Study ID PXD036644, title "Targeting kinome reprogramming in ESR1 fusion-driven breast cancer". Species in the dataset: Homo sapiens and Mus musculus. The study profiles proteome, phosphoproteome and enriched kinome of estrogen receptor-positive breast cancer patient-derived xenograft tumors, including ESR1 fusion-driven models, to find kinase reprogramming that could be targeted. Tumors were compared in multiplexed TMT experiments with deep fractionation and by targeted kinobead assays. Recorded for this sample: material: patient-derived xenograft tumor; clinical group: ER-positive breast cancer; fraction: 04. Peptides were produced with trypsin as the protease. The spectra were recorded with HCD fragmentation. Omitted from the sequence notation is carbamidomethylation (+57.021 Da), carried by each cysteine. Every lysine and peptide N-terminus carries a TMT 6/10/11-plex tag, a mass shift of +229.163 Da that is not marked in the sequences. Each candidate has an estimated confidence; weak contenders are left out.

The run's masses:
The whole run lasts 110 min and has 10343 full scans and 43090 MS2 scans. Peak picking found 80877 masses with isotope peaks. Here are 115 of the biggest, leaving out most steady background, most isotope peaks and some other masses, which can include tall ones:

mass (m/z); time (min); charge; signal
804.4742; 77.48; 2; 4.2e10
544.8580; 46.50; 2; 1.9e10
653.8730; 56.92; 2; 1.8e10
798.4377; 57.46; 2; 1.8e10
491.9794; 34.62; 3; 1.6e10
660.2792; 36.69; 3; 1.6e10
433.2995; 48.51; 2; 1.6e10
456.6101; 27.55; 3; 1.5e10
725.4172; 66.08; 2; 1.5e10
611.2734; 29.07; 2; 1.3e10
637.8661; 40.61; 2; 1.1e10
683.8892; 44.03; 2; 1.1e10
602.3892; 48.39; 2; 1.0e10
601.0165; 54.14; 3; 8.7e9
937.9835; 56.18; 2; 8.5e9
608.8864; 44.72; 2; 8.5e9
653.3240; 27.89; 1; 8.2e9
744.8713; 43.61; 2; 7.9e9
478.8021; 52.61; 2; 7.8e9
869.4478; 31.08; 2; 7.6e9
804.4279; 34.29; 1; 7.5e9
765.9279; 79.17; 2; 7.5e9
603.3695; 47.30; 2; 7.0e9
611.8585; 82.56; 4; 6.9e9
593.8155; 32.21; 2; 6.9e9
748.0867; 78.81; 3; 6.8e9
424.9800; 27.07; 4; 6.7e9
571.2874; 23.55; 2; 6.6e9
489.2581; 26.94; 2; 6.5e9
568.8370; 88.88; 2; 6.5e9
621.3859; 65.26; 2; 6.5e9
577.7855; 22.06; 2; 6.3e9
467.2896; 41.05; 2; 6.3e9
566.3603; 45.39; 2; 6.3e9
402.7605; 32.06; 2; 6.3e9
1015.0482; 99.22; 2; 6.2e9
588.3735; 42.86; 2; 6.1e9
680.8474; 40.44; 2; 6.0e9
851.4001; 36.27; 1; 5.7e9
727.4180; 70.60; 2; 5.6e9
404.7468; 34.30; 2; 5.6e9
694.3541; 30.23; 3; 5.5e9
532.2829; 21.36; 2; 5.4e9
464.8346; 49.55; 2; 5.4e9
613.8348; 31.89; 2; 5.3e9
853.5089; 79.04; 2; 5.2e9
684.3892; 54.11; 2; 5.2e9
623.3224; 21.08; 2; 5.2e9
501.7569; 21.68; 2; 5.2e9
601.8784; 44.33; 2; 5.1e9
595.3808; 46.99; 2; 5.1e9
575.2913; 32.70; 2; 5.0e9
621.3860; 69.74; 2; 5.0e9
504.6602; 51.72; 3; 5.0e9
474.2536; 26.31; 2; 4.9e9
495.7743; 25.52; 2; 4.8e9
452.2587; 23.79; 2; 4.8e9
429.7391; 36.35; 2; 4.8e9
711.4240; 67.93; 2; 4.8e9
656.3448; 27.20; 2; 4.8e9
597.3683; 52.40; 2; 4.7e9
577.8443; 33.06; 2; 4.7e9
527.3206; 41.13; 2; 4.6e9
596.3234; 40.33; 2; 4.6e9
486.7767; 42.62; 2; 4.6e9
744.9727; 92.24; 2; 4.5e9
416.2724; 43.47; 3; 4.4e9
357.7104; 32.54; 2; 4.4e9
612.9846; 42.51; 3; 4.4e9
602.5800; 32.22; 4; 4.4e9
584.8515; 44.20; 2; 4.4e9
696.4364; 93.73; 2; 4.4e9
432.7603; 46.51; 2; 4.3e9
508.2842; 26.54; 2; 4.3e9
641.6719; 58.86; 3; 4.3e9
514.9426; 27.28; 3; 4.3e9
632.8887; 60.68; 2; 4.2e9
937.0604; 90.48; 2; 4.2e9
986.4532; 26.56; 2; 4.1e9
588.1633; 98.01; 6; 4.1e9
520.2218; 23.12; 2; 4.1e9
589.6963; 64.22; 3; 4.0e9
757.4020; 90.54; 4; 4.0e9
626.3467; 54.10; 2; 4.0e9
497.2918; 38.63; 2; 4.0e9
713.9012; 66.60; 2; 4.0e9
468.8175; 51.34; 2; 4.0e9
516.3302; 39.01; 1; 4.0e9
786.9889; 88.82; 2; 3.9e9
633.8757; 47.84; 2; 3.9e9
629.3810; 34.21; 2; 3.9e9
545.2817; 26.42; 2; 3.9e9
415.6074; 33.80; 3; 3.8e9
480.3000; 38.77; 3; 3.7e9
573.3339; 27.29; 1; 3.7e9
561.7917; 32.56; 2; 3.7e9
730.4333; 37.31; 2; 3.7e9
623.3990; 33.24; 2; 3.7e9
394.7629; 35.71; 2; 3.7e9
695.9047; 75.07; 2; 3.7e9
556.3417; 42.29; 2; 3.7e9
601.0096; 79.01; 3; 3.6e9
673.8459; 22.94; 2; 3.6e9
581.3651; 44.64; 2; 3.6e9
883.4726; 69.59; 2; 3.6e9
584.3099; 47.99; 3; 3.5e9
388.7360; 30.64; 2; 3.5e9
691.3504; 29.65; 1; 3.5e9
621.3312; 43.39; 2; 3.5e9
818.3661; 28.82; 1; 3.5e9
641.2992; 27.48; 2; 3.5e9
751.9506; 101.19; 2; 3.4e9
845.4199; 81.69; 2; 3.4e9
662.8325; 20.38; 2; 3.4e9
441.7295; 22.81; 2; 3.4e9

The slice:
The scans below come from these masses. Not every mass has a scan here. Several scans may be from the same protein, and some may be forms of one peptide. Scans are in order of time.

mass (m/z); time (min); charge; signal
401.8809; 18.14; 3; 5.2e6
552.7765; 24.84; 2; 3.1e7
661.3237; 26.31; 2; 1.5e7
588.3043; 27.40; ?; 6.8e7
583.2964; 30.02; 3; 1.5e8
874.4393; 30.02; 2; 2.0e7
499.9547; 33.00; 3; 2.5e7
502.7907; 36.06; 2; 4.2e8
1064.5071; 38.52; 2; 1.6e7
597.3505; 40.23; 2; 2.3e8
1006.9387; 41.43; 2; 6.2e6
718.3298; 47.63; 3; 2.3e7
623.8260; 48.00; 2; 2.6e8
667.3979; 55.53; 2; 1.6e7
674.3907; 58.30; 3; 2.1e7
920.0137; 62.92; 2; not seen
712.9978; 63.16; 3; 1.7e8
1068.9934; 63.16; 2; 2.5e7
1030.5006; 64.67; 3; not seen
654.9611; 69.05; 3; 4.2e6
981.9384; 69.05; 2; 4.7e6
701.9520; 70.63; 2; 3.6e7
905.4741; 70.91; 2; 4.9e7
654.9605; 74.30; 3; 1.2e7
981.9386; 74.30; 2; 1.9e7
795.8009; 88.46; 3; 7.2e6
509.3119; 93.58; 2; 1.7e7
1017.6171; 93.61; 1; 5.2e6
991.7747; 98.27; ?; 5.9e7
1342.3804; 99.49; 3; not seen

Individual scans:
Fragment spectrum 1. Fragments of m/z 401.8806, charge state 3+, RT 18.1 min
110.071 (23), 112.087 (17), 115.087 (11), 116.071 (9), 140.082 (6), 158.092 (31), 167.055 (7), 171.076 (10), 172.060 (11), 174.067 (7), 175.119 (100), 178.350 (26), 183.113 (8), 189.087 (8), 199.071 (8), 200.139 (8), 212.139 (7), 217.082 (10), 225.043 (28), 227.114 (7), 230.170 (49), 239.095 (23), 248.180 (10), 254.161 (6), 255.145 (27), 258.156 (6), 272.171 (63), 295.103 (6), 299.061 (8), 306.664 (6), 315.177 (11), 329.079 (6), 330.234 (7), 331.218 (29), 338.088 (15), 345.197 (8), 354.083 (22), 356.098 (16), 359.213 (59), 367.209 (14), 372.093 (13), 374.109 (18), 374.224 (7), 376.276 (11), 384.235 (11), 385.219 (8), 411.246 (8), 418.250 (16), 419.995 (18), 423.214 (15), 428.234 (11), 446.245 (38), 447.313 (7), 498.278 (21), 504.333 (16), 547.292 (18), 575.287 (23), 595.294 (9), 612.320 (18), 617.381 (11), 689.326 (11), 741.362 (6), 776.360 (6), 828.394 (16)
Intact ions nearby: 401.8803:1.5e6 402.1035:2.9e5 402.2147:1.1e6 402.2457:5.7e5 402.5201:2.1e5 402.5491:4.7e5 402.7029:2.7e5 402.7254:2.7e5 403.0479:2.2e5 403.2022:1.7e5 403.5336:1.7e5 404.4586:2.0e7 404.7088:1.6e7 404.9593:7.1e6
Fragment ions: 175.119 y1, 272.171 y2, 258.156 y4^2+, 315.177 y5^2+, 423.214 y7^2+, 359.213 b1, 446.245 b2, 575.287 b3, 689.326 b4, 776.360 b5, 158.092 y1-17, 254.161 y2-18, 255.145 y2-17, 411.246 y3-17, 498.278 y4-17, 612.320 y5-17, 306.664 y5-17^2+, 741.362 y6-17, 828.394 y7-17, 428.234 b2-18, 331.218 a1, 418.250 a2, 547.292 a3, 189.087 internal-SE-28, 199.071 internal-SE-18, 217.082 internal-SE, 112.087 imm(R-17), 230.170 whole tag
Putative peptide: ESENSRPR
How sure: 99%
Protein: Arginine-glutamic acid dipeptide repeats protein (RERE, Q9P2R6, Homo sapiens)

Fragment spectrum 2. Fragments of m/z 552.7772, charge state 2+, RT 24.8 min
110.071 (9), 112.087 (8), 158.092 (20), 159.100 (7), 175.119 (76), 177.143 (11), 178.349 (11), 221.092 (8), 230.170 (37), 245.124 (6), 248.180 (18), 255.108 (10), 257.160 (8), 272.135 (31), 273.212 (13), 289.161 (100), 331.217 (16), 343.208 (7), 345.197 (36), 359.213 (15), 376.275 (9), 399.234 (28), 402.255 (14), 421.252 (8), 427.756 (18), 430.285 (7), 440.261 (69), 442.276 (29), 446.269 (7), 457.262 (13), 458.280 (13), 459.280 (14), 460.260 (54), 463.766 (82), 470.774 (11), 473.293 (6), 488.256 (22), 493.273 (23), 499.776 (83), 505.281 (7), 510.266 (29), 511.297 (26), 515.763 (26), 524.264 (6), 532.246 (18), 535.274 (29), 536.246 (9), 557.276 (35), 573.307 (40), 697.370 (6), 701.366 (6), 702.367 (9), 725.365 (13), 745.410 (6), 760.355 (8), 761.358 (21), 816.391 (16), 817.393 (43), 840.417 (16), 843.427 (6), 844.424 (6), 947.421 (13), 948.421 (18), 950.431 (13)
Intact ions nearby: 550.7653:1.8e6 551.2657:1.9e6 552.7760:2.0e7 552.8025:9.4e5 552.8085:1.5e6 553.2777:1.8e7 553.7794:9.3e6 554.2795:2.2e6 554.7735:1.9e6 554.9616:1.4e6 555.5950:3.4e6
Fragment ions: 175.119 y1, 289.161 y2, 532.246 y4, 760.355 y6, 345.197 b1, 458.280 b2, 573.307 b3, 701.366 b4, 816.391 b5, 158.092 y1-17, 272.135 y2-17, 430.285 a2, 112.087 imm(R-17), 230.170 whole tag
Putative peptide: DIDQDNR
How sure: 99%
Protein: Arginine-glutamic acid dipeptide repeats protein (RERE, Q9P2R6, Homo sapiens) (or a close relative)

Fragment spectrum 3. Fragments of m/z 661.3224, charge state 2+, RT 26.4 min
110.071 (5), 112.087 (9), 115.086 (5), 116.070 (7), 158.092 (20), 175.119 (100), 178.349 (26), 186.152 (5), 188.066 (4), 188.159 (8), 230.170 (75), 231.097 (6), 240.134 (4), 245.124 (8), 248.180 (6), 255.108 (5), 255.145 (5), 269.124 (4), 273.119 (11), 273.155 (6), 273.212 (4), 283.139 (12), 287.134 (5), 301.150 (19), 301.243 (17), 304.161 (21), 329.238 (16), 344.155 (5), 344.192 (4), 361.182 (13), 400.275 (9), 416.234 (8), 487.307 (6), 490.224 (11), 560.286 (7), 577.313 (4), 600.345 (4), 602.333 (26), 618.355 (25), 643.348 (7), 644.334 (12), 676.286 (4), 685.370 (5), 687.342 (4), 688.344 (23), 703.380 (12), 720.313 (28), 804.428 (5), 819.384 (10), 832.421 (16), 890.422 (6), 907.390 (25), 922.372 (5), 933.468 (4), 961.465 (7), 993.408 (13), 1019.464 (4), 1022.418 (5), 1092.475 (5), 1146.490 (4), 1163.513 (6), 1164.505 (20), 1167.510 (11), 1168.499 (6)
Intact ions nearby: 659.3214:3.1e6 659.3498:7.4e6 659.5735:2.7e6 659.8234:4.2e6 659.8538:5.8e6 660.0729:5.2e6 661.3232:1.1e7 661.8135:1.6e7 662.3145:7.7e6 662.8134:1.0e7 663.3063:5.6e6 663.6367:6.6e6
Fragment ions: 175.119 y1, 361.182 y3, 490.224 y4, 720.313 y6, 922.372 y8, 993.408 y9, 329.238 b1, 400.275 b2, 487.307 b3, 602.333 b4, 703.380 b5, 832.421 b6, 961.465 b7, 158.092 y1-17, 273.119 y2-17, 344.155 y3-17, 685.370 b5-18, 301.243 a1, 804.428 a6, 933.468 a7, 231.097 internal-TE, 112.087 imm(R-17), 230.170 whole tag
Putative peptide: VASDTEEADR
How sure: 99%
Protein: Arginine-glutamic acid dipeptide repeats protein (RERE, Q9P2R6, Homo sapiens)
Probably co-isolated: ADGSQMAEER [z=2] - 304.161 y2, 416.234 b2, 560.286 b4, 688.344 b5, 819.384 b6, 890.422 b7, 907.390 y8, 1019.464 b8, 1022.418 y9

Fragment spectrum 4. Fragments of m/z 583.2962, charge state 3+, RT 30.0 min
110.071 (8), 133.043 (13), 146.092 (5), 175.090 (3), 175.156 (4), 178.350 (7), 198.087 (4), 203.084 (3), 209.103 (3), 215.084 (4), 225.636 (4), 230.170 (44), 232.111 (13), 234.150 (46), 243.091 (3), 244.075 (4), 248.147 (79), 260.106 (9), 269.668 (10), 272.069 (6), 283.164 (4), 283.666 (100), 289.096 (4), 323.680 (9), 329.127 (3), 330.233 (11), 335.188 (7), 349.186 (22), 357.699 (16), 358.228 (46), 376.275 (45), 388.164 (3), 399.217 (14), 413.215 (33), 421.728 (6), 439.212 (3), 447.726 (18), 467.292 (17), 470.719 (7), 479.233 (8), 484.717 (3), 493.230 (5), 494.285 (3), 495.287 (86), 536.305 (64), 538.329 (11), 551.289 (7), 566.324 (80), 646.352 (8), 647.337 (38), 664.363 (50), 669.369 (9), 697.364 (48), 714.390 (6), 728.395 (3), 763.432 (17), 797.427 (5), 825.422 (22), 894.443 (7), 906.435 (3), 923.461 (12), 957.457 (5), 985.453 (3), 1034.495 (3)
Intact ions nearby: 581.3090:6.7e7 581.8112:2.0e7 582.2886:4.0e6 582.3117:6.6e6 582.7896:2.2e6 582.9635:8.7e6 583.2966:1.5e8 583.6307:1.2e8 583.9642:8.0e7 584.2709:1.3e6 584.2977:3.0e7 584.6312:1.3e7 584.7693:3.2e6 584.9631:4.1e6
Fragment ions: 376.275 y1, 536.305 y2, 664.363 y3, 763.432 y4, 923.461 y5, 358.228 b1, 495.287 b2, 248.147 b2^2+, 566.324 b3, 283.666 b3^2+, 697.364 b4, 349.186 b4^2+, 825.422 b5, 413.215 b5^2+, 985.453 b6, 493.230 b6^2+, 646.352 y3-18, 647.337 y3-17, 906.435 y5-17, 1034.495 y6-17, 484.717 b6-17^2+, 330.233 a1, 467.292 a2, 538.329 a3, 669.369 a4, 797.427 a5, 957.457 a6, 175.090 internal-AM-28, 203.084 internal-AM, 209.103 internal-HA, 232.111 internal-MQ-28, 260.106 internal-MQ, 289.096 internal-QC, 388.164 internal-QCV, 110.071 imm(H), 133.043 imm(C(cam)), 230.170 whole tag
Putative peptide: QHAMQCVQCK
How sure: 99%
Protein: Four and a half LIM domains protein 2 (FHL2, Q14192, Homo sapiens)

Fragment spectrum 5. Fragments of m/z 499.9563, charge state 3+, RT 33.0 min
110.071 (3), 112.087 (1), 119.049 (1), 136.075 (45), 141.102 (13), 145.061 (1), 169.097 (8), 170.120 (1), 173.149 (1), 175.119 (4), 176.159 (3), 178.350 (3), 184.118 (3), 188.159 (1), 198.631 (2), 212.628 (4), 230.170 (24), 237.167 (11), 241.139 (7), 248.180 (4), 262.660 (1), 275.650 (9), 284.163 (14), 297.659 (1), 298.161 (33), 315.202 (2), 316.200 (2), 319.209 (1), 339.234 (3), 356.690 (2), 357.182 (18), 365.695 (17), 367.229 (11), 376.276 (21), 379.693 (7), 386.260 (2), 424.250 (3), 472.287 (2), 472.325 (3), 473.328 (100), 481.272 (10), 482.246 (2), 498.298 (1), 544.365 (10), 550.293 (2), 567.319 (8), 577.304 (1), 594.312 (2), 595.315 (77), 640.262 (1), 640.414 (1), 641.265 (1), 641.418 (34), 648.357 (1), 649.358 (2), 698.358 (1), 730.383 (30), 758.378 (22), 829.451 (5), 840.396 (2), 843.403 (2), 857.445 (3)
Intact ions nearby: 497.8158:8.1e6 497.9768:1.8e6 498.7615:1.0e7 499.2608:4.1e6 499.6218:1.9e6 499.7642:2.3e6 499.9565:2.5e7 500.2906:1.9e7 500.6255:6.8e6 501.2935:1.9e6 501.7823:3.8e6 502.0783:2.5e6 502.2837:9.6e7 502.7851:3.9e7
Fragment ions: 376.276 y1, 473.328 y2, 237.167 y2^2+, 544.365 y3, 641.418 y4, 367.229 b1, 184.118 b1^2+, 424.250 b2, 212.628 b2^2+, 481.272 b3, 241.139 b3^2+, 595.315 b4, 298.161 b4^2+, 758.378 b5, 379.693 b5^2+, 857.445 b6, 577.304 b4-18, 339.234 a1, 567.319 a4, 730.383 a5, 829.451 a6, 141.102 internal-PA-28, 169.097 internal-PA, 110.071 imm(H), 136.075 imm(Y), 230.170 whole tag
Putative peptide: HGGNYVPAPK
How sure: 99%
Protein: Protein OSCP1 (OSCP1, Q8WVF1, Homo sapiens)

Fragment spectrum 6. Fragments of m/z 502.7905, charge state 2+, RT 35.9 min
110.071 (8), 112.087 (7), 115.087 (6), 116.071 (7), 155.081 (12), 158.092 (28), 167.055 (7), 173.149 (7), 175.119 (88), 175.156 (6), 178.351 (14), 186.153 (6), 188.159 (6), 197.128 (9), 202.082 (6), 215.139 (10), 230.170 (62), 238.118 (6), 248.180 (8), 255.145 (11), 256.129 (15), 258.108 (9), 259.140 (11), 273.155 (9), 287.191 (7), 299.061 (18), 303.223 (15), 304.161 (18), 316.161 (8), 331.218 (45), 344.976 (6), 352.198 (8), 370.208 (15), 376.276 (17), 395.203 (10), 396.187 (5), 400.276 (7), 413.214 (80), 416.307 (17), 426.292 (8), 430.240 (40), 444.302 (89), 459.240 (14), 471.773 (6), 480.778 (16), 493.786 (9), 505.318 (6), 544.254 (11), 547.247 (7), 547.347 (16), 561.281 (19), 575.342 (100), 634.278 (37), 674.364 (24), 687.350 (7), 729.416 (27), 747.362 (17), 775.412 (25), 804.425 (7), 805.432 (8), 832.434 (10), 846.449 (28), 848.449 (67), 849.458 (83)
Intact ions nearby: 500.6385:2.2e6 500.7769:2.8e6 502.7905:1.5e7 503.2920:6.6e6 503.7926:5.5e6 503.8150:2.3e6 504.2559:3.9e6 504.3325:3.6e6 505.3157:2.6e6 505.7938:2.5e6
Fragment ions: 175.119 y1, 430.240 y4, 561.281 y5, 674.364 y6, 331.218 b1, 444.302 b2, 575.342 b3, 729.416 b5, 158.092 y1-17, 259.140 y2-17, 316.161 y3-17, 413.214 y4-17, 544.254 y5-17, 426.292 b2-18, 303.223 a1, 416.307 a2, 547.347 a3, 493.786 parent-18^2+, 155.081 internal-PG, 238.118 internal-PGT-18, 256.129 internal-PGT, 112.087 imm(R-17), 230.170 whole tag
Putative peptide: TIMPGTR
How sure: 95%
Protein: Four and a half LIM domains protein 2 (FHL2, Q14192, Homo sapiens)

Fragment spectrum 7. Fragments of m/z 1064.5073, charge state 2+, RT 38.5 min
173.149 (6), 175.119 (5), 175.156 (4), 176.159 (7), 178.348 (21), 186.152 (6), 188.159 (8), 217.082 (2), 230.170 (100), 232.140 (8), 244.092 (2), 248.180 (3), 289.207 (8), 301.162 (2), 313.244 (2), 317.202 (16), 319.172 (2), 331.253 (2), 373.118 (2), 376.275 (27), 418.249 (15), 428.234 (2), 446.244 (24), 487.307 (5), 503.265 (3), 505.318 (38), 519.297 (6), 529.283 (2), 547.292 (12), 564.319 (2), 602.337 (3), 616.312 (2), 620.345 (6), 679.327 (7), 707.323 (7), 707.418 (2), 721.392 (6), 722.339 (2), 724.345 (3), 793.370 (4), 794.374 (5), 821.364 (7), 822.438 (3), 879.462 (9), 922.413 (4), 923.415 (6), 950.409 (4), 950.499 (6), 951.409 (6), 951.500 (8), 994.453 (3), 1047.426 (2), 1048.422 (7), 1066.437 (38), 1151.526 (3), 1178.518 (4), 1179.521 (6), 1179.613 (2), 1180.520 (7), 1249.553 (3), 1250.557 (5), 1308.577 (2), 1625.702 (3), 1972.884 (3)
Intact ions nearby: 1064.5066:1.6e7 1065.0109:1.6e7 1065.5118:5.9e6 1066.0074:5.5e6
Fragment ions: 376.275 y1, 505.318 y2, 620.345 y3, 721.392 y4, 822.438 y5, 879.462 y6, 950.499 y7, 317.202 b1, 446.244 b2, 547.292 b3, 707.323 b4, 821.364 b5, 950.409 b6, 1178.518 b8, 1249.553 b9, 487.307 y2-18, 602.337 y3-18, 428.234 b2-18, 529.283 b3-18, 1047.426 b7-18, 289.207 a1, 418.249 a2, 519.297 a3, 679.327 a4, 793.370 a5, 922.413 a6, 217.082 internal-TD, 244.092 internal-NE, 230.170 whole tag
Putative peptide: SETCNEDLAGTTDEK
How sure: 99%
Protein: ETS-related transcription factor Elf-2 (ELF2, Q15723, Homo sapiens)

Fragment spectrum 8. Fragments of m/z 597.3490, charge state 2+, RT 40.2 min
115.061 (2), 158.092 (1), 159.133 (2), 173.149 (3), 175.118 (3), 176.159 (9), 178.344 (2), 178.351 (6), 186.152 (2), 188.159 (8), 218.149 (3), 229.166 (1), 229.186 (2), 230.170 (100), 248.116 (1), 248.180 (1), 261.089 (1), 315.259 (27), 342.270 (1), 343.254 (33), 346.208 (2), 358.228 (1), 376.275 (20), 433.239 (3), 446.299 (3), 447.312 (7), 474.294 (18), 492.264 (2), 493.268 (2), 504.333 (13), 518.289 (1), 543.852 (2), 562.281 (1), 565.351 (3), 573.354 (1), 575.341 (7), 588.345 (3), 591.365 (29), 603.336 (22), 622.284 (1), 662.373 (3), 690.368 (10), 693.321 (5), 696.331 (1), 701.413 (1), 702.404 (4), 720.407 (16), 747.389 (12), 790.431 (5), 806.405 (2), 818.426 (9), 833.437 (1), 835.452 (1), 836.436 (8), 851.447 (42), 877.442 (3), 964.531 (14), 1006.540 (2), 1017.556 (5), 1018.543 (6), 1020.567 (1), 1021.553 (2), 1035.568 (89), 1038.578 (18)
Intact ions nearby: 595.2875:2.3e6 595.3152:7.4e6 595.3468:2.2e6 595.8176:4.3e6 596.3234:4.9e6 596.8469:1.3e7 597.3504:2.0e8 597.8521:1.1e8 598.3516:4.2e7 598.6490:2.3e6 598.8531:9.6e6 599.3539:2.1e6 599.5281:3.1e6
Fragment ions: 376.275 y1, 447.312 y2, 504.333 y3, 591.365 y4, 720.407 y5, 851.447 y6, 343.254 b1, 474.294 b2, 603.336 b3, 690.368 b4, 747.389 b5, 818.426 b6, 573.354 y4-18, 702.404 y5-18, 833.437 y6-18, 315.259 a1, 446.299 a2, 575.341 a3, 662.373 a4, 790.431 a6, 588.345 parent-18^2+, 261.089 internal-ME, 230.170 whole tag
Putative peptide: IMESGAK
How sure: 99%
Protein: Small ribosomal subunit protein uS3 (RPS3, P23396, Homo sapiens)

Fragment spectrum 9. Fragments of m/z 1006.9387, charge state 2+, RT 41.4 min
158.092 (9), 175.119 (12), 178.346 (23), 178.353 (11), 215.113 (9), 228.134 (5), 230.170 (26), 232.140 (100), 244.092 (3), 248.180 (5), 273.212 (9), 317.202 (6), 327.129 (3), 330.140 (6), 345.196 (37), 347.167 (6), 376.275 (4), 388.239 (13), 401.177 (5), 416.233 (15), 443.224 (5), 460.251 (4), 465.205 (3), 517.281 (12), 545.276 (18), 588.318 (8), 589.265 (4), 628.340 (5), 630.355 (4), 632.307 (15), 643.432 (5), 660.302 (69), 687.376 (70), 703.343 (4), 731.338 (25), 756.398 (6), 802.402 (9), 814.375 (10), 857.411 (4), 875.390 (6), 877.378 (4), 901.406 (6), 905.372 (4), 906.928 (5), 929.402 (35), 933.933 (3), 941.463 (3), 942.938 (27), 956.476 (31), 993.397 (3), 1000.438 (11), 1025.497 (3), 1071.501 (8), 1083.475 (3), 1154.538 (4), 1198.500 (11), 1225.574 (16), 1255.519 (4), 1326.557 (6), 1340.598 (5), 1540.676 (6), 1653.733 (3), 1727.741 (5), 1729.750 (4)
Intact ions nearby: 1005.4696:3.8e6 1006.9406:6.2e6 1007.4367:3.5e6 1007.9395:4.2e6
Fragment ions: 175.119 y1, 232.140 y2, 347.167 y3, 460.251 y4, 630.355 y6, 687.376 y7, 802.402 y8, 345.196 b1, 416.233 b2, 545.276 b3, 660.302 b4, 731.338 b5, 993.397 b7, 158.092 y1-17, 215.113 y2-17, 330.140 y3-17, 443.224 y4-17, 956.476 y10-64, 1071.501 y11-64, 814.375 b6-64, 929.402 b7-64, 1000.438 b8-64, 317.202 a1, 388.239 a2, 517.281 a3, 632.307 a4, 703.343 a5, 228.134 internal-GAV, 244.092 internal-DGA, 230.170 whole tag
Putative peptide: DAEDAM[Oxidation]DAM[Oxidation]DGAVLDGR
How sure: 99%
Protein: Serine/arginine-rich splicing factor 2 (SRSF2, Q01130, Homo sapiens)

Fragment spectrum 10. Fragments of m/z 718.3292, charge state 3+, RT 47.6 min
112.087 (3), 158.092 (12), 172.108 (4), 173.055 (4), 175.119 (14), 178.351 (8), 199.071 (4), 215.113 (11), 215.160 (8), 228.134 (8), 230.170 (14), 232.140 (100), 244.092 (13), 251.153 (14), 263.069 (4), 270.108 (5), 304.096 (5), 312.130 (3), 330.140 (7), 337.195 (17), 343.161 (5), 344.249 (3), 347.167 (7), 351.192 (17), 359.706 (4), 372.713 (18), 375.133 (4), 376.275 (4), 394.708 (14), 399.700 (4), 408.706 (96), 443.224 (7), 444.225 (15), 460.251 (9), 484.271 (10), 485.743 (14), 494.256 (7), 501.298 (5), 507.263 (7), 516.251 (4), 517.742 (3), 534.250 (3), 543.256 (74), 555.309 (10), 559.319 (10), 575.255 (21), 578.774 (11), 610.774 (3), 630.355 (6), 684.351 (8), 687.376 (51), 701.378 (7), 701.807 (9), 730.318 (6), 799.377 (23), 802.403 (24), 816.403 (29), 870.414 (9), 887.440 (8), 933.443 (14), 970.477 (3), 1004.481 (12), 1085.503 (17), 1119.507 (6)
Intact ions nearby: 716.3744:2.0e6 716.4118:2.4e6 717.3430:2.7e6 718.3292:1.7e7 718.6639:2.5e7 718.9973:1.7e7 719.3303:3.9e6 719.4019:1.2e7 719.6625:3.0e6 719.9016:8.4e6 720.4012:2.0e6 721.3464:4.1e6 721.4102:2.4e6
Against scan 9, the neutral mass is about 140.10 Da heavier. Recurring here: that scan's y1, y2, y3, y4, y6, y7 and y8.
Fragment ions: 175.119 y1, 232.140 y2, 347.167 y3, 460.251 y4, 559.319 y5, 630.355 y6, 687.376 y7, 802.403 y8, 933.443 y9, 1004.481 y10, 1119.507 y11, 501.298 b2, 251.153 b2^2+, 701.378 b4, 351.192 b4^2+, 816.403 b5, 408.706 b5^2+, 887.440 b6, 444.225 b6^2+, 517.742 b7^2+, 575.255 b8^2+, 610.774 b9^2+, 158.092 y1-17, 215.113 y2-17, 330.140 y3-17, 443.224 y4-17, 484.271 b2-17, 555.309 b3-17, 684.351 b4-17, 799.377 b5-17, 399.700 b5-18^2+, 870.414 b6-17, 970.477 b7-64, 1085.503 b8-64, 173.055 internal-DG, 228.134 internal-GAV, 244.092 internal-DGA, 263.069 internal-M[Oxidation]D, 304.096 internal-MDG, 343.161 internal-DGAV, 375.133 internal-AMDG, 112.087 imm(R-17), 230.170 whole tag
Putative peptide: RDAEDAM[Oxidation]DAMDGAVLDGR
How sure: 99%
Protein: Serine/arginine-rich splicing factor 2 (SRSF2, Q01130, Homo sapiens)

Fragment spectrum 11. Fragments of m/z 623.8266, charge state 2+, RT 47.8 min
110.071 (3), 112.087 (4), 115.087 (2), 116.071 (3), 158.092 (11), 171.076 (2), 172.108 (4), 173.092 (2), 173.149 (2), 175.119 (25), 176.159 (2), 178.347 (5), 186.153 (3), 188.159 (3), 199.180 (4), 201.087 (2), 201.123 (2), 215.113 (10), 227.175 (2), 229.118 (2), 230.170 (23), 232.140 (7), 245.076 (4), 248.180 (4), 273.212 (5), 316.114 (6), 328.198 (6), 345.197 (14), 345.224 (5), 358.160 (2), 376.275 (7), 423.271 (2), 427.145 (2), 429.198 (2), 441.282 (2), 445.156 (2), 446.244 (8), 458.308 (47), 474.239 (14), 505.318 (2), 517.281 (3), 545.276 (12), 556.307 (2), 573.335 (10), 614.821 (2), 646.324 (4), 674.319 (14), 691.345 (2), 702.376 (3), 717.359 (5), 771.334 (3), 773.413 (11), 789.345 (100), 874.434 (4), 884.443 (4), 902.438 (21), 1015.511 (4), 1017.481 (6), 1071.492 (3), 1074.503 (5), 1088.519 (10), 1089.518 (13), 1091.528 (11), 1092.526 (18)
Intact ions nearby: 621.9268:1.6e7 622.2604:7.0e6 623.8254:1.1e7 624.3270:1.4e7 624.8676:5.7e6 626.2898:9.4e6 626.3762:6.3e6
Fragment ions: 175.119 y1, 232.140 y2, 345.224 y3, 458.308 y4, 573.335 y5, 702.376 y6, 773.413 y7, 345.197 b1, 474.239 b2, 545.276 b3, 674.319 b4, 789.345 b5, 1015.511 b7, 158.092 y1-17, 215.113 y2-17, 328.198 y3-17, 441.282 y4-17, 556.307 y5-17, 884.443 y8-18, 771.334 b5-18, 446.244 a2, 517.281 a3, 646.324 a4, 614.821 parent-18^2+, 173.092 internal-EA-28, 199.180 internal-LL-28, 201.087 internal-EA, 201.123 internal-DL-28, 227.175 internal-LL, 229.118 internal-DL, 245.076 internal-ED, 316.114 internal-AED, 358.160 internal-EDL, 429.198 internal-AEDL, 445.156 internal-EAED, 112.087 imm(R-17), 230.170 whole tag
Putative peptide: DEAEDLLGR
How sure: 99%
Protein: FACT complex subunit SPT16 (SUPT16H, Q9Y5B9, Homo sapiens)

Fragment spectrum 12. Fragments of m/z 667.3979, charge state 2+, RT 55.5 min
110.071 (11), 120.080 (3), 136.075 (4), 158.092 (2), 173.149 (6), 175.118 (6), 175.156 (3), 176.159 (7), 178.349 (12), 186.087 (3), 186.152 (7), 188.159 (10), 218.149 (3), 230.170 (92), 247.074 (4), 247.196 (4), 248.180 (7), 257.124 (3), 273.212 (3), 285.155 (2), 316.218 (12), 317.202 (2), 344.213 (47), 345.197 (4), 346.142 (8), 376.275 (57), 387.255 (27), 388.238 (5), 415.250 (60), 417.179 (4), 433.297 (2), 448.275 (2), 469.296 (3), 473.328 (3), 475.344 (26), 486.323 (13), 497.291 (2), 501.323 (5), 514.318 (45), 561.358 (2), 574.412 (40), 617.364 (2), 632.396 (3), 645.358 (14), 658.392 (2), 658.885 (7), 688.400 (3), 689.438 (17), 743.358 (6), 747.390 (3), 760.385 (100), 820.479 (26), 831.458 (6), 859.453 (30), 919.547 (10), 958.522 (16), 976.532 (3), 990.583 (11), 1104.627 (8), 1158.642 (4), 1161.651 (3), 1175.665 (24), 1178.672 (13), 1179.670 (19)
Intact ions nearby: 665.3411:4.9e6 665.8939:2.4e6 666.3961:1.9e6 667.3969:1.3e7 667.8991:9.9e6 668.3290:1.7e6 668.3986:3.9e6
Fragment ions: 376.275 y1, 475.344 y2, 574.412 y3, 689.438 y4, 820.479 y5, 919.547 y6, 990.583 y7, 344.213 b1, 415.250 b2, 514.318 b3, 645.358 b4, 760.385 b5, 859.453 b6, 958.522 b7, 497.291 b3-17, 743.358 b5-17, 316.218 a1, 387.255 a2, 486.323 a3, 617.364 a4, 831.458 a6, 658.392 parent-18^2+, 658.885 parent-17^2+, 247.074 internal-MD, 346.142 internal-VMD, 417.179 internal-AVMD, 230.170 whole tag
Putative peptide: NAVMDVVK
How sure: 99%
Protein: FACT complex subunit SPT16 (SUPT16H, Q9Y5B9, Homo sapiens)

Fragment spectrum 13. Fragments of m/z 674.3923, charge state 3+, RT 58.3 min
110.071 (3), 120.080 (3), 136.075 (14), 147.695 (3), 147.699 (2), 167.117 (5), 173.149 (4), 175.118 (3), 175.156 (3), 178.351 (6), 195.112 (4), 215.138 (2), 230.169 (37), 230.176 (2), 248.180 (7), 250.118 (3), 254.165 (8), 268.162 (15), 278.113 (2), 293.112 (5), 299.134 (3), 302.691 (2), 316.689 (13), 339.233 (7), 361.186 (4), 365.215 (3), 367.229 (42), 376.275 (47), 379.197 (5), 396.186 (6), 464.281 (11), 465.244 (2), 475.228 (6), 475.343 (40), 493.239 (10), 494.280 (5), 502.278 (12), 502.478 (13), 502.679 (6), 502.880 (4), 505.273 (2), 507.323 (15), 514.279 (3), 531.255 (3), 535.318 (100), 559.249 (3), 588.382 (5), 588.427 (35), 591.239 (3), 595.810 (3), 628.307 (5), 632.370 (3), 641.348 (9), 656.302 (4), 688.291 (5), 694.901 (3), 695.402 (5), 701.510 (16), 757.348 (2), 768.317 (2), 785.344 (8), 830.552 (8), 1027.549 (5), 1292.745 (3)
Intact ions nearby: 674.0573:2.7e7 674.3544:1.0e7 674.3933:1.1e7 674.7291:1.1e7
Fragment ions: no assignments
Putative peptide: no reliable match
Part of the spectrum fits: HPAPPPSNYEILVK [z=3] - 376.275 y1, 464.281 b2, 475.343 y2, 535.318 b3, 588.427 y3, 632.370 b4, 701.510 y4, 830.552 y5, 1027.549 b8

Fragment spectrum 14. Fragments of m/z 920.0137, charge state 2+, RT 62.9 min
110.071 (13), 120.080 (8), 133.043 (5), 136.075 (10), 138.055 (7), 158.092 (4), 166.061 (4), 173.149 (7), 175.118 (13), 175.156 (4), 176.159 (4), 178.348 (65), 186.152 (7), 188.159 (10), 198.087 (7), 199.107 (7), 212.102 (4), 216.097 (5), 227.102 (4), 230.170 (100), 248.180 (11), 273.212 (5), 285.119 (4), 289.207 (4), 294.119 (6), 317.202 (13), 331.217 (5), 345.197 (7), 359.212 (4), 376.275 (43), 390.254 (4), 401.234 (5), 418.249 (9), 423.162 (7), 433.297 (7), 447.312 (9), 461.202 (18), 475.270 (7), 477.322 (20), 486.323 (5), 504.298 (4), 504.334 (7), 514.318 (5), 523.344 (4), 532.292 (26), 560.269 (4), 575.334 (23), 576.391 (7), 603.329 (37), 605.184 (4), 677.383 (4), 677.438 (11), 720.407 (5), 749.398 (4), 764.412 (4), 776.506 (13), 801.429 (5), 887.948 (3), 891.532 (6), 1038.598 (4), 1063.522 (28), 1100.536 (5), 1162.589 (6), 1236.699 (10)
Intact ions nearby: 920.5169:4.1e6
Fragment ions: 376.275 y1, 477.322 y2, 576.391 y3, 677.438 y4, 776.506 y5, 891.532 y6, 1038.598 y7, 1236.699 y9, 317.202 b1, 418.249 b2, 475.270 b3, 532.292 b4, 603.329 b5, 801.429 b7, 1063.522 b9, 1162.589 b10, 289.207 a1, 390.254 a2, 504.298 a4, 575.334 a5, 198.087 internal-TGG-18, 216.097 internal-TGG, 461.202 internal-PTFN[Deamidated], 560.269 internal-PTFN[Deamidated]V, 120.080 imm(F), 230.170 whole tag
Putative peptide: STGGAPTFN[Deamidated]VTVTK
How sure: 99%
Protein: Profilin-1 (PFN1, P07737, Homo sapiens)

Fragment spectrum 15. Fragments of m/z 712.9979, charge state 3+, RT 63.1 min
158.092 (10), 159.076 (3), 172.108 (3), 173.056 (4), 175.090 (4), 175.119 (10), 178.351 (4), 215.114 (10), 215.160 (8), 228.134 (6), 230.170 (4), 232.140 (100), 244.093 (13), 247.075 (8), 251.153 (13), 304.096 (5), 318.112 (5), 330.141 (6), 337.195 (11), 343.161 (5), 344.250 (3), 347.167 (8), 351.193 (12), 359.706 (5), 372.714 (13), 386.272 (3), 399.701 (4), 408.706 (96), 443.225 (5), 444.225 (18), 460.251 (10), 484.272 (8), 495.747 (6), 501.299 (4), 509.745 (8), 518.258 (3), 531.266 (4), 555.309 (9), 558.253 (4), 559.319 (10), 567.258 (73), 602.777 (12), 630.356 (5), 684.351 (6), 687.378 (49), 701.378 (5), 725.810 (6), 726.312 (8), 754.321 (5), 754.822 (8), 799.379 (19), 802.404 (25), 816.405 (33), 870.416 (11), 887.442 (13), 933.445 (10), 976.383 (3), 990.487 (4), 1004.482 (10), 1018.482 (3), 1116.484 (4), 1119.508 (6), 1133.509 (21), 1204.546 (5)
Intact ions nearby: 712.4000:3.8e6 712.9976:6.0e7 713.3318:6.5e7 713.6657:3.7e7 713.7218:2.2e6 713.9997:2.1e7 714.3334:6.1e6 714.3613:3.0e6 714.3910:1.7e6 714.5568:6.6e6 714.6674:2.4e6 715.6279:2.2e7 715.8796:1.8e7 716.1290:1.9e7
Against scan 10, the neutral mass is about 15.99 Da lighter. The peaks in common include scan 10's y4, y5, y6, y7, y8, y9, y10 and y11. Shifted by that mass, divided by the ion's charge: that scan's b7^2+ to 509.745, b8^2+ to 567.258, b9^2+ to 602.777.
Fragment ions: 175.119 y1, 232.140 y2, 347.167 y3, 460.251 y4, 559.319 y5, 630.356 y6, 687.378 y7, 802.404 y8, 933.445 y9, 1004.482 y10, 1119.508 y11, 386.272 b1, 501.299 b2, 251.153 b2^2+, 701.378 b4, 351.193 b4^2+, 816.405 b5, 408.706 b5^2+, 887.442 b6, 444.225 b6^2+, 1018.482 b7, 509.745 b7^2+, 1133.509 b8, 567.258 b8^2+, 1204.546 b9, 602.777 b9^2+, 725.810 b11^2+, 754.321 b12^2+, 158.092 y1-17, 215.114 y2-17, 330.141 y3-17, 443.225 y4-17, 484.272 b2-17, 555.309 b3-17, 684.351 b4-17, 799.379 b5-17, 399.701 b5-18^2+, 870.416 b6-17, 1116.484 b8-17, 558.253 b8-18^2+, 990.487 a7, 173.056 internal-DG, 228.134 internal-GAV, 244.093 internal-DGA, 247.075 internal-MD, 304.096 internal-MDG, 318.112 internal-DAM, 343.161 internal-DGAV, 230.170 whole tag, 726.312 b11^2+ iso1, 754.822 b12^2+ iso1
Putative peptide: RDAEDAMDAMDGAVLDGR
How sure: 99%
Protein: Serine/arginine-rich splicing factor 2 (SRSF2, Q01130, Homo sapiens)

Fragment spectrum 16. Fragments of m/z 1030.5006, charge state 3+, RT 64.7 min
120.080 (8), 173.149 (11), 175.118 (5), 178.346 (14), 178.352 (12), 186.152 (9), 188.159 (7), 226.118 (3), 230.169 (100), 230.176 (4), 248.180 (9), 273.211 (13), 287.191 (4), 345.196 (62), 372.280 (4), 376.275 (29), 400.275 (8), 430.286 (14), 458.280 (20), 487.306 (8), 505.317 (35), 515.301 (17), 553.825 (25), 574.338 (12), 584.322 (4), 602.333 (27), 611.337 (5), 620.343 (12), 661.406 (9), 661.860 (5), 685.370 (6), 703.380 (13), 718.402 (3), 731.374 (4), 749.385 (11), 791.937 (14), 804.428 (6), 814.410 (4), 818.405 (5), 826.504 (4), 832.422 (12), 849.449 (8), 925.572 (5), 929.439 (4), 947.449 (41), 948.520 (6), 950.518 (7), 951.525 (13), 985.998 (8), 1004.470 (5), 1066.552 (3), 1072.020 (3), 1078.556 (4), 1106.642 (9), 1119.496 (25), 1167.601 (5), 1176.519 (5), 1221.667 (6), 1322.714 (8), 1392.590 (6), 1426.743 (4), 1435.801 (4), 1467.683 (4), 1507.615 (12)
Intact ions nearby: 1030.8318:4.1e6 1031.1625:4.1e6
Fragment ions: 376.275 y1, 505.317 y2, 620.343 y3, 749.385 y4, 1106.642 y5, 553.825 y5^2+, 1221.667 y6, 611.337 y6^2+, 1322.714 y7, 661.860 y7^2+, 1435.801 y8, 718.402 y8^2+, 791.937 y9^2+, 849.449 y10^2+, 985.998 y13^2+, 1072.020 y15^2+, 345.196 b1, 458.280 b2, 515.301 b3, 602.333 b4, 703.380 b5, 832.422 b6, 947.449 b7, 1004.470 b8, 1119.496 b9, 1176.519 b10, 1392.590 b12, 1507.615 b13, 731.374 y4-18, 584.322 b4-18, 685.370 b5-18, 814.410 b6-18, 929.439 b7-18, 430.286 a2, 487.306 a3, 574.338 a4, 804.428 a6, 120.080 imm(F), 230.169 whole tag
Putative peptide: DLGSTEDGDGTDDFLTDKEDEK
How sure: 99%
Protein: Surfeit locus protein 2 (SURF2, Q15527, Homo sapiens)

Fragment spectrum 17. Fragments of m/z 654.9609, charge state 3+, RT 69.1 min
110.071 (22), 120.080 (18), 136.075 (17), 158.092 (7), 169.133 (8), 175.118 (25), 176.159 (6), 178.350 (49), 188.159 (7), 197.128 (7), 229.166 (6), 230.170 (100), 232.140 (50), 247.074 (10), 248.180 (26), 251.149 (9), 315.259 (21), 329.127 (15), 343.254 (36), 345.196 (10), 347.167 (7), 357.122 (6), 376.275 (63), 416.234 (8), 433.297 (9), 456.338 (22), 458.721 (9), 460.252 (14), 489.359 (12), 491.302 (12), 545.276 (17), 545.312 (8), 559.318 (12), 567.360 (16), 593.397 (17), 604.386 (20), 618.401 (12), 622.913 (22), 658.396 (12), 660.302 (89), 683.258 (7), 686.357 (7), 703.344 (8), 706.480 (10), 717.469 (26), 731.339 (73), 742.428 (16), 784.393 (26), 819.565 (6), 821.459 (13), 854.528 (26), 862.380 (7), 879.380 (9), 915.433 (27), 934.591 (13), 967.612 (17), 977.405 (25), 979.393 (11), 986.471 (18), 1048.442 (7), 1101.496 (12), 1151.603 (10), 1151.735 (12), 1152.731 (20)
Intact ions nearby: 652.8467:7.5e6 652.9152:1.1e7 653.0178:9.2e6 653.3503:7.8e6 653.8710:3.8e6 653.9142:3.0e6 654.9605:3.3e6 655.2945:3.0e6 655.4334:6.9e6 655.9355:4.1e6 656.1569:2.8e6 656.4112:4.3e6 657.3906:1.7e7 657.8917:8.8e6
Relative to scan 9, this peptide measures about 50.00 Da lighter. The peaks in common include scan 9's b2, b3, b4, b5, y1, y2, y3 and y4.
Fragment ions: 175.118 y1, 232.140 y2, 347.167 y3, 460.252 y4, 559.318 y5, 784.393 y8, 915.433 y9, 986.471 y10, 1101.496 y11, 345.196 b1, 416.234 b2, 545.276 b3, 660.302 b4, 731.339 b5, 862.380 b6, 977.405 b7, 1048.442 b8, 158.092 y1-17, 703.344 a5, 357.122 internal-AMD[Dehydrated]G, 230.170 whole tag
Putative peptide: DAEDAMDAMD[Dehydrated]GAVLDGR
How sure: 85%
Protein: Serine/arginine-rich splicing factor 2 (SRSF2, Q01130, Homo sapiens)

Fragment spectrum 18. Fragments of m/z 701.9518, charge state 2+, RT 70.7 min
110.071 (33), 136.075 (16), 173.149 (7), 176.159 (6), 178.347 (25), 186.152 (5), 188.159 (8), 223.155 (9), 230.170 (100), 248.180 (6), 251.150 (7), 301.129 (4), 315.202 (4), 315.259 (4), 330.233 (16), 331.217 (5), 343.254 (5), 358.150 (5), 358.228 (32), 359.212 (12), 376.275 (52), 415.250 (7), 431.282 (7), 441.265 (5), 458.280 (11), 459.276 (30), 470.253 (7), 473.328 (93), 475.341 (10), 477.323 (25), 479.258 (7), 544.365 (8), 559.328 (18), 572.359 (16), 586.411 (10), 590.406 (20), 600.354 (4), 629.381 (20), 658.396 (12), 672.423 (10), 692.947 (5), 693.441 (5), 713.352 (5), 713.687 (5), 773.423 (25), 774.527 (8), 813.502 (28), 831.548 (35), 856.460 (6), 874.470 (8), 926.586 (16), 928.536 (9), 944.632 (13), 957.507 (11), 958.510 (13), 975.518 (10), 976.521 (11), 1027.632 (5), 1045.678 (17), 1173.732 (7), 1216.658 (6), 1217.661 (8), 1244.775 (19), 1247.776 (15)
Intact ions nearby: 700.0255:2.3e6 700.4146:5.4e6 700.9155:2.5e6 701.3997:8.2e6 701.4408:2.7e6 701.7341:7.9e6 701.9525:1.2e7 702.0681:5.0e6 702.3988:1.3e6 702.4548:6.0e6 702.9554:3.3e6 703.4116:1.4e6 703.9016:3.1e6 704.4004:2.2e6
Fragment ions: 376.275 y1, 477.323 y2, 590.406 y3, 774.527 y5, 831.548 y6, 944.632 y7, 1045.678 y8, 358.228 b1, 459.276 b2, 572.359 b3, 629.381 b4, 813.502 b6, 926.586 b7, 1027.632 b8, 441.265 b2-18, 330.233 a1, 431.282 a2, 544.365 a3, 692.947 parent-18^2+, 693.441 parent-17^2+, 230.170 whole tag
Putative peptide: QTIGALLTK
How sure: 99%
Protein: Sister chromatid cohesion protein DCC1 (DSCC1, Q9BVC3, Homo sapiens)

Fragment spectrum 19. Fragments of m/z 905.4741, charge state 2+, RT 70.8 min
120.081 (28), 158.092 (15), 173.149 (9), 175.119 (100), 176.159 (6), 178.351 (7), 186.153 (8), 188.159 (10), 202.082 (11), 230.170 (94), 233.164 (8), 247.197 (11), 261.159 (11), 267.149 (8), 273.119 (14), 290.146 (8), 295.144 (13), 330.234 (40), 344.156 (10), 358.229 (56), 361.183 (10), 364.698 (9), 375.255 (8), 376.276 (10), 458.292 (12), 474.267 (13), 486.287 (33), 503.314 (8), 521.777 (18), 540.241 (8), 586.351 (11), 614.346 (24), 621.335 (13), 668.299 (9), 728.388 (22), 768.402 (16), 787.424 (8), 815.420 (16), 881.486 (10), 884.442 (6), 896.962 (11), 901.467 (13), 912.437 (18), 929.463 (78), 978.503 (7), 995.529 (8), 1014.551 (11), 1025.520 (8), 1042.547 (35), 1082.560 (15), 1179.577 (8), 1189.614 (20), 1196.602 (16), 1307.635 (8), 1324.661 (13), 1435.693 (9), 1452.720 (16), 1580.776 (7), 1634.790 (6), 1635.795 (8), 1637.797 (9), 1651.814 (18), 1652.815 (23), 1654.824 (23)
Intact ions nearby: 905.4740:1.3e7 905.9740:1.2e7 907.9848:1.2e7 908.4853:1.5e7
Fragment ions: 175.119 y1, 290.146 y2, 361.183 y3, 474.267 y4, 621.335 y5, 768.402 y6, 881.486 y7, 995.529 y8, 1082.560 y9, 1196.602 y10, 1324.661 y11, 1452.720 y12, 358.229 b1, 486.287 b2, 614.346 b3, 728.388 b4, 815.420 b5, 929.463 b6, 1042.547 b7, 1189.614 b8, 158.092 y1-17, 273.119 y2-17, 344.156 y3-17, 978.503 y8-17, 1179.577 y10-17, 1307.635 y11-17, 1435.693 y12-17, 912.437 b6-17, 1025.520 b7-17, 330.234 a1, 458.292 a2, 586.351 a3, 787.424 a5, 901.467 a6, 1014.551 a7, 896.962 parent-17^2+, 202.082 internal-NS, 233.164 internal-IF-28, 261.159 internal-IF, 267.149 internal-FF-28, 295.144 internal-FF, 120.081 imm(F), 230.170 whole tag
Putative peptide: QQQNSNIFFLADR
How sure: 99%
Protein: ASNSD1 upstream open reading frame protein (ASDURF, L0R819, Homo sapiens)

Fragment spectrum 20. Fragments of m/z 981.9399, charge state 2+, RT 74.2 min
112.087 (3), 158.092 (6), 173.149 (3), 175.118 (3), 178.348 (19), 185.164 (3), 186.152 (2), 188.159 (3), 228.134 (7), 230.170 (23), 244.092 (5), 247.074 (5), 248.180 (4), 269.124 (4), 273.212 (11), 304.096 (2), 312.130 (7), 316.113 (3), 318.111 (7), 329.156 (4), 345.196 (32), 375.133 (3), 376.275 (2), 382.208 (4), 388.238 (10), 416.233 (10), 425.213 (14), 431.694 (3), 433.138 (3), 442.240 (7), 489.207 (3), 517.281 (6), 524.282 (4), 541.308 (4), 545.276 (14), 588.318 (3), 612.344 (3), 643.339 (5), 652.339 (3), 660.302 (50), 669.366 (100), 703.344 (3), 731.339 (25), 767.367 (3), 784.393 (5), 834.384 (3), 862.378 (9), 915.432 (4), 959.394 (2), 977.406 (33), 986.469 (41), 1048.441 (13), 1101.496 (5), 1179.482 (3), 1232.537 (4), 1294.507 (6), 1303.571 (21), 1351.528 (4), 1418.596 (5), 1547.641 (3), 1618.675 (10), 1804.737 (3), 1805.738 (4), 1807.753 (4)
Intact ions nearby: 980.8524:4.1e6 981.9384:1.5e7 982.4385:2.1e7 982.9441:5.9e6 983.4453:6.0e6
The same neutral mass as scan 17, in a different charge state, but 5 min later. A modification may sit on another residue here, which would move the fragments between the two sites. Shared peaks include scan 17's b6, b7, b8, y1, y8, y9, y10 and y11.
Fragment ions: 175.118 y1, 329.156 y3, 442.240 y4, 541.308 y5, 612.344 y6, 669.366 y7, 784.393 y8, 915.432 y9, 986.469 y10, 1101.496 y11, 1232.537 y12, 1303.571 y13, 1418.596 y14, 1547.641 y15, 1618.675 y16, 345.196 b1, 416.233 b2, 545.276 b3, 660.302 b4, 731.339 b5, 862.378 b6, 977.406 b7, 1048.441 b8, 1179.482 b9, 1294.507 b10, 1351.528 b11, 158.092 y1-17, 312.130 y3-17, 425.213 y4-17, 524.282 y5-17, 652.339 y7-17, 767.367 y8-17, 959.394 b7-18, 388.238 a2, 517.281 a3, 703.344 a5, 834.384 a6, 228.134 internal-GAV, 244.092 internal-DGA, 247.074 internal-MD, 304.096 internal-MDG, 316.113 internal-AED, 318.111 internal-DAM, 375.133 internal-AMDG, 433.138 internal-DAMD, 112.087 imm(R-17), 230.170 whole tag
Putative peptide: DAEDAMDAMDGAVLD[Dehydrated]GR
How sure: 90%
Protein: Serine/arginine-rich splicing factor 2 (SRSF2, Q01130, Homo sapiens)

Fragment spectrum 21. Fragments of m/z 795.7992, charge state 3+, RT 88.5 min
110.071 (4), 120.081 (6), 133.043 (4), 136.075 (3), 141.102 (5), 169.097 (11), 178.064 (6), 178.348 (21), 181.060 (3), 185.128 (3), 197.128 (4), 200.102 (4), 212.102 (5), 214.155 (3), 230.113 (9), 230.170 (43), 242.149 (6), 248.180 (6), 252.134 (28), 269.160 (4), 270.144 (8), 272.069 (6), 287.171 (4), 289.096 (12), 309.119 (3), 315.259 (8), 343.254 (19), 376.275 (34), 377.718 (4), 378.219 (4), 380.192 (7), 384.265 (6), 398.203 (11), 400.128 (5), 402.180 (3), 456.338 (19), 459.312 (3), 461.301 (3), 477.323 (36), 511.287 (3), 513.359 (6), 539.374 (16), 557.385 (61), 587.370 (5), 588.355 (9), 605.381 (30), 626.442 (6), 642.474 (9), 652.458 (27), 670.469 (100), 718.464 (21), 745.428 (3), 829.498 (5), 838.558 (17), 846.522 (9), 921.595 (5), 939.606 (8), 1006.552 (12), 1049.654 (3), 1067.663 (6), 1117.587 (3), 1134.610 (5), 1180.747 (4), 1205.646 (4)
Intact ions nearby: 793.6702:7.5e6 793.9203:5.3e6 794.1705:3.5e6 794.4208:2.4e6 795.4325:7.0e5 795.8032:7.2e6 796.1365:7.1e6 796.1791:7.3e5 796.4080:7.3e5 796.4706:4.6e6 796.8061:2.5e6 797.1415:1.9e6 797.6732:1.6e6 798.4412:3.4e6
Fragment ions: 376.275 y1, 477.323 y2, 605.381 y3, 718.464 y4, 846.522 y5, 1006.552 y6, 1134.610 y7, 1205.646 y8, 343.254 b1, 456.338 b2, 557.385 b3, 670.469 b4, 838.558 b6, 939.606 b7, 1067.663 b8, 1180.747 b9, 459.312 y2-18, 587.370 y3-18, 588.355 y3-17, 829.498 y5-17, 1117.587 y7-17, 539.374 b3-18, 652.458 b4-18, 921.595 b7-18, 1049.654 b8-18, 315.259 a1, 642.474 a4, 141.102 internal-PA-28, 169.097 internal-PA, 185.128 internal-LA, 200.102 internal-AQ, 212.102 internal-TQ-18, 214.155 internal-QL-28, 230.113 internal-TQ, 242.149 internal-QL, 252.134 internal-PAT-18, 270.144 internal-PAT, 289.096 internal-QC, 398.203 internal-PATQ, 402.180 internal-CQL, 511.287 internal-PATQL, 133.043 imm(C(cam)), 230.170 whole tag
Putative peptide: IITIPATQLAQCQLQTK
How sure: 99%
Protein: ETS-related transcription factor Elf-2 (ELF2, Q15723, Homo sapiens)

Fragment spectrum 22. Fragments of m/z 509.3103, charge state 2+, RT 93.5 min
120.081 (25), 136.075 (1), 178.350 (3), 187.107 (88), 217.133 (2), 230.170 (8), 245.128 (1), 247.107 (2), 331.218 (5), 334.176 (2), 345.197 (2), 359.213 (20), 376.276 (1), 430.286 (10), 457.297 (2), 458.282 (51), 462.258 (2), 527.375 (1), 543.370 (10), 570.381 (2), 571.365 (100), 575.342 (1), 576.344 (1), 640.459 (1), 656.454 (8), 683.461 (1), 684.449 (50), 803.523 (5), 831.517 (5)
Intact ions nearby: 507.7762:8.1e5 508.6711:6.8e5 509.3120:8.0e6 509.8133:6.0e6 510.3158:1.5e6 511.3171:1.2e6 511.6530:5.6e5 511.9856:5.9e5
Fragment ions: 187.107 y2, 334.176 y3, 359.213 b1, 458.282 b2, 571.365 b3, 684.449 b4, 831.517 b5, 331.218 a1, 430.286 a2, 543.370 a3, 656.454 a4, 803.523 a5, 217.133 internal-FP-28, 245.128 internal-FP, 120.081 imm(F), 230.170 whole tag
Putative peptide: EVLLFPA
How sure: 95%
Protein: Lysine--tRNA ligase (KARS1, Q15046, Homo sapiens)

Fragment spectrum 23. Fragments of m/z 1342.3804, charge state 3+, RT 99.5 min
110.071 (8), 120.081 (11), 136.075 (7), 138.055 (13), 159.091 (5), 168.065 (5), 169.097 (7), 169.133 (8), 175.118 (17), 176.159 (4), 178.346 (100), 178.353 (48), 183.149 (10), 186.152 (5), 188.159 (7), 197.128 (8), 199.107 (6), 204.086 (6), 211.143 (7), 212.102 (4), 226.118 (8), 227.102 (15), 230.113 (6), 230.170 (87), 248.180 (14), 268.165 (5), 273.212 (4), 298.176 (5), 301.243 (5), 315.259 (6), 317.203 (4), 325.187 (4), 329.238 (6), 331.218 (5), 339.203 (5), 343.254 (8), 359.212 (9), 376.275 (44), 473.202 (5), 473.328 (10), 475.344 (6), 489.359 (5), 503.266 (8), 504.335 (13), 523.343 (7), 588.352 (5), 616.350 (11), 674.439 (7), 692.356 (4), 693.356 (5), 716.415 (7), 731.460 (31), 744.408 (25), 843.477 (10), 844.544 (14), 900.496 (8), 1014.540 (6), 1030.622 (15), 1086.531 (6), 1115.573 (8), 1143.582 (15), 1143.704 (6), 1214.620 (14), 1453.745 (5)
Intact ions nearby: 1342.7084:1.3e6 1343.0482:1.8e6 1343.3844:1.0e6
Fragment ions: 376.275 y1, 504.335 y2, 674.439 y4, 731.460 y5, 844.544 y6, 1030.622 y7, 1143.704 y8, 359.212 b1, 503.266 b3, 616.350 b4, 744.408 b5, 843.477 b6, 900.496 b7, 1014.540 b8, 1143.582 b9, 1214.620 b10, 331.218 a1, 588.352 a4, 716.415 a5, 212.102 internal-GAT-18, 230.113 internal-GAT, 268.165 internal-APV, 298.176 internal-PVT, 339.203 internal-PLGA, 159.091 imm(W), 230.170 whole tag
Putative peptide: EGSLQVGNEAPVTGSSPLGATQLDTDGALWLGGLQK
How sure: 90%
Protein: Agrin (Agrn, M0QWP1, Mus musculus)

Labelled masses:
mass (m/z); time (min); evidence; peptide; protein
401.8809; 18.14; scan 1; ESENSRPR; RERE
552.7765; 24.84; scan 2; DIDQDNR; RERE (or a close relative)
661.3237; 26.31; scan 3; VASDTEEADR; RERE
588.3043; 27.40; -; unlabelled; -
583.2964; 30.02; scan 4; QHAMQCVQCK; FHL2
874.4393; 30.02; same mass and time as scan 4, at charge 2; QHAMQCVQCK; FHL2
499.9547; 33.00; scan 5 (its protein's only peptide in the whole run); HGGNYVPAPK; OSCP1 (rests on one peptide)
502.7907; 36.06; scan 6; TIMPGTR; FHL2
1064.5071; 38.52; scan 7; SETCNEDLAGTTDEK; ELF2
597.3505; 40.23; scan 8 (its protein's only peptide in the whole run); IMESGAK; RPS3 (rests on one peptide)
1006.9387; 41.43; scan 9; DAEDAM[Oxidation]DAM[Oxidation]DGAVLDGR; SRSF2
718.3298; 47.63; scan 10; RDAEDAM[Oxidation]DAMDGAVLDGR; SRSF2
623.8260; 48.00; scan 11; DEAEDLLGR; SUPT16H
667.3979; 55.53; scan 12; NAVMDVVK; SUPT16H
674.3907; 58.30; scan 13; unlabelled; -
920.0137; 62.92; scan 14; STGGAPTFN[Deamidated]VTVTK; PFN1
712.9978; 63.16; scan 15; RDAEDAMDAMDGAVLDGR; SRSF2
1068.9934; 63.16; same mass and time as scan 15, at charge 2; RDAEDAMDAMDGAVLDGR; SRSF2
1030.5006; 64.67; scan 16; DLGSTEDGDGTDDFLTDKEDEK; SURF2
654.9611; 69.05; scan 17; DAEDAMDAMD[Dehydrated]GAVLDGR; SRSF2
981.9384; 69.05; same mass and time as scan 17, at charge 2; DAEDAMDAMD[Dehydrated]GAVLDGR; SRSF2
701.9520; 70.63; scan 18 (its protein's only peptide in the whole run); QTIGALLTK; DSCC1 (rests on one peptide)
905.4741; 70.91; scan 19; QQQNSNIFFLADR; ASDURF
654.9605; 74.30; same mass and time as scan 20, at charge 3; DAEDAMDAMDGAVLD[Dehydrated]GR; SRSF2
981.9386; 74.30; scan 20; DAEDAMDAMDGAVLD[Dehydrated]GR; SRSF2
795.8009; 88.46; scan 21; IITIPATQLAQCQLQTK; ELF2
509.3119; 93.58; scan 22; EVLLFPA; KARS1
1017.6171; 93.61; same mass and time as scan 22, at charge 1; EVLLFPA; KARS1
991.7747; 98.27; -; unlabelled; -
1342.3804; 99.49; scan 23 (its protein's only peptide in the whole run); EGSLQVGNEAPVTGSSPLGATQLDTDGALWLGGLQK; Agrn (rests on one peptide)

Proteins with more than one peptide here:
- Scans 1, 2 and 3: 3 peptides of Arginine-glutamic acid dipeptide repeats protein (RERE, Q9P2R6, Homo sapiens). These scans cover residues 31-38, 654-663 and 703-709 of its 1566 residues. 1 of the peptides could also come from a close relative.
- Scans 4 and 6: 2 peptides of Four and a half LIM domains protein 2 (FHL2, Q14192, Homo sapiens). These scans cover residues 107-113 and 157-166 of its 279 residues.
- Scans 7 and 21: 2 peptides of ETS-related transcription factor Elf-2 (ELF2, Q15723, Homo sapiens). These scans cover residues 304-318 and 459-475 of its 593 residues.
- Scans 9, 10, 15, 17 and 20: 2 peptides of Serine/arginine-rich splicing factor 2 (SRSF2, Q01130, Homo sapiens). These scans cover residues 66-83 of its 221 residues.
- Scans 11 and 12: 2 peptides of FACT complex subunit SPT16 (SUPT16H, Q9Y5B9, Homo sapiens). These scans cover residues 327-334 and 445-453 of its 1047 residues.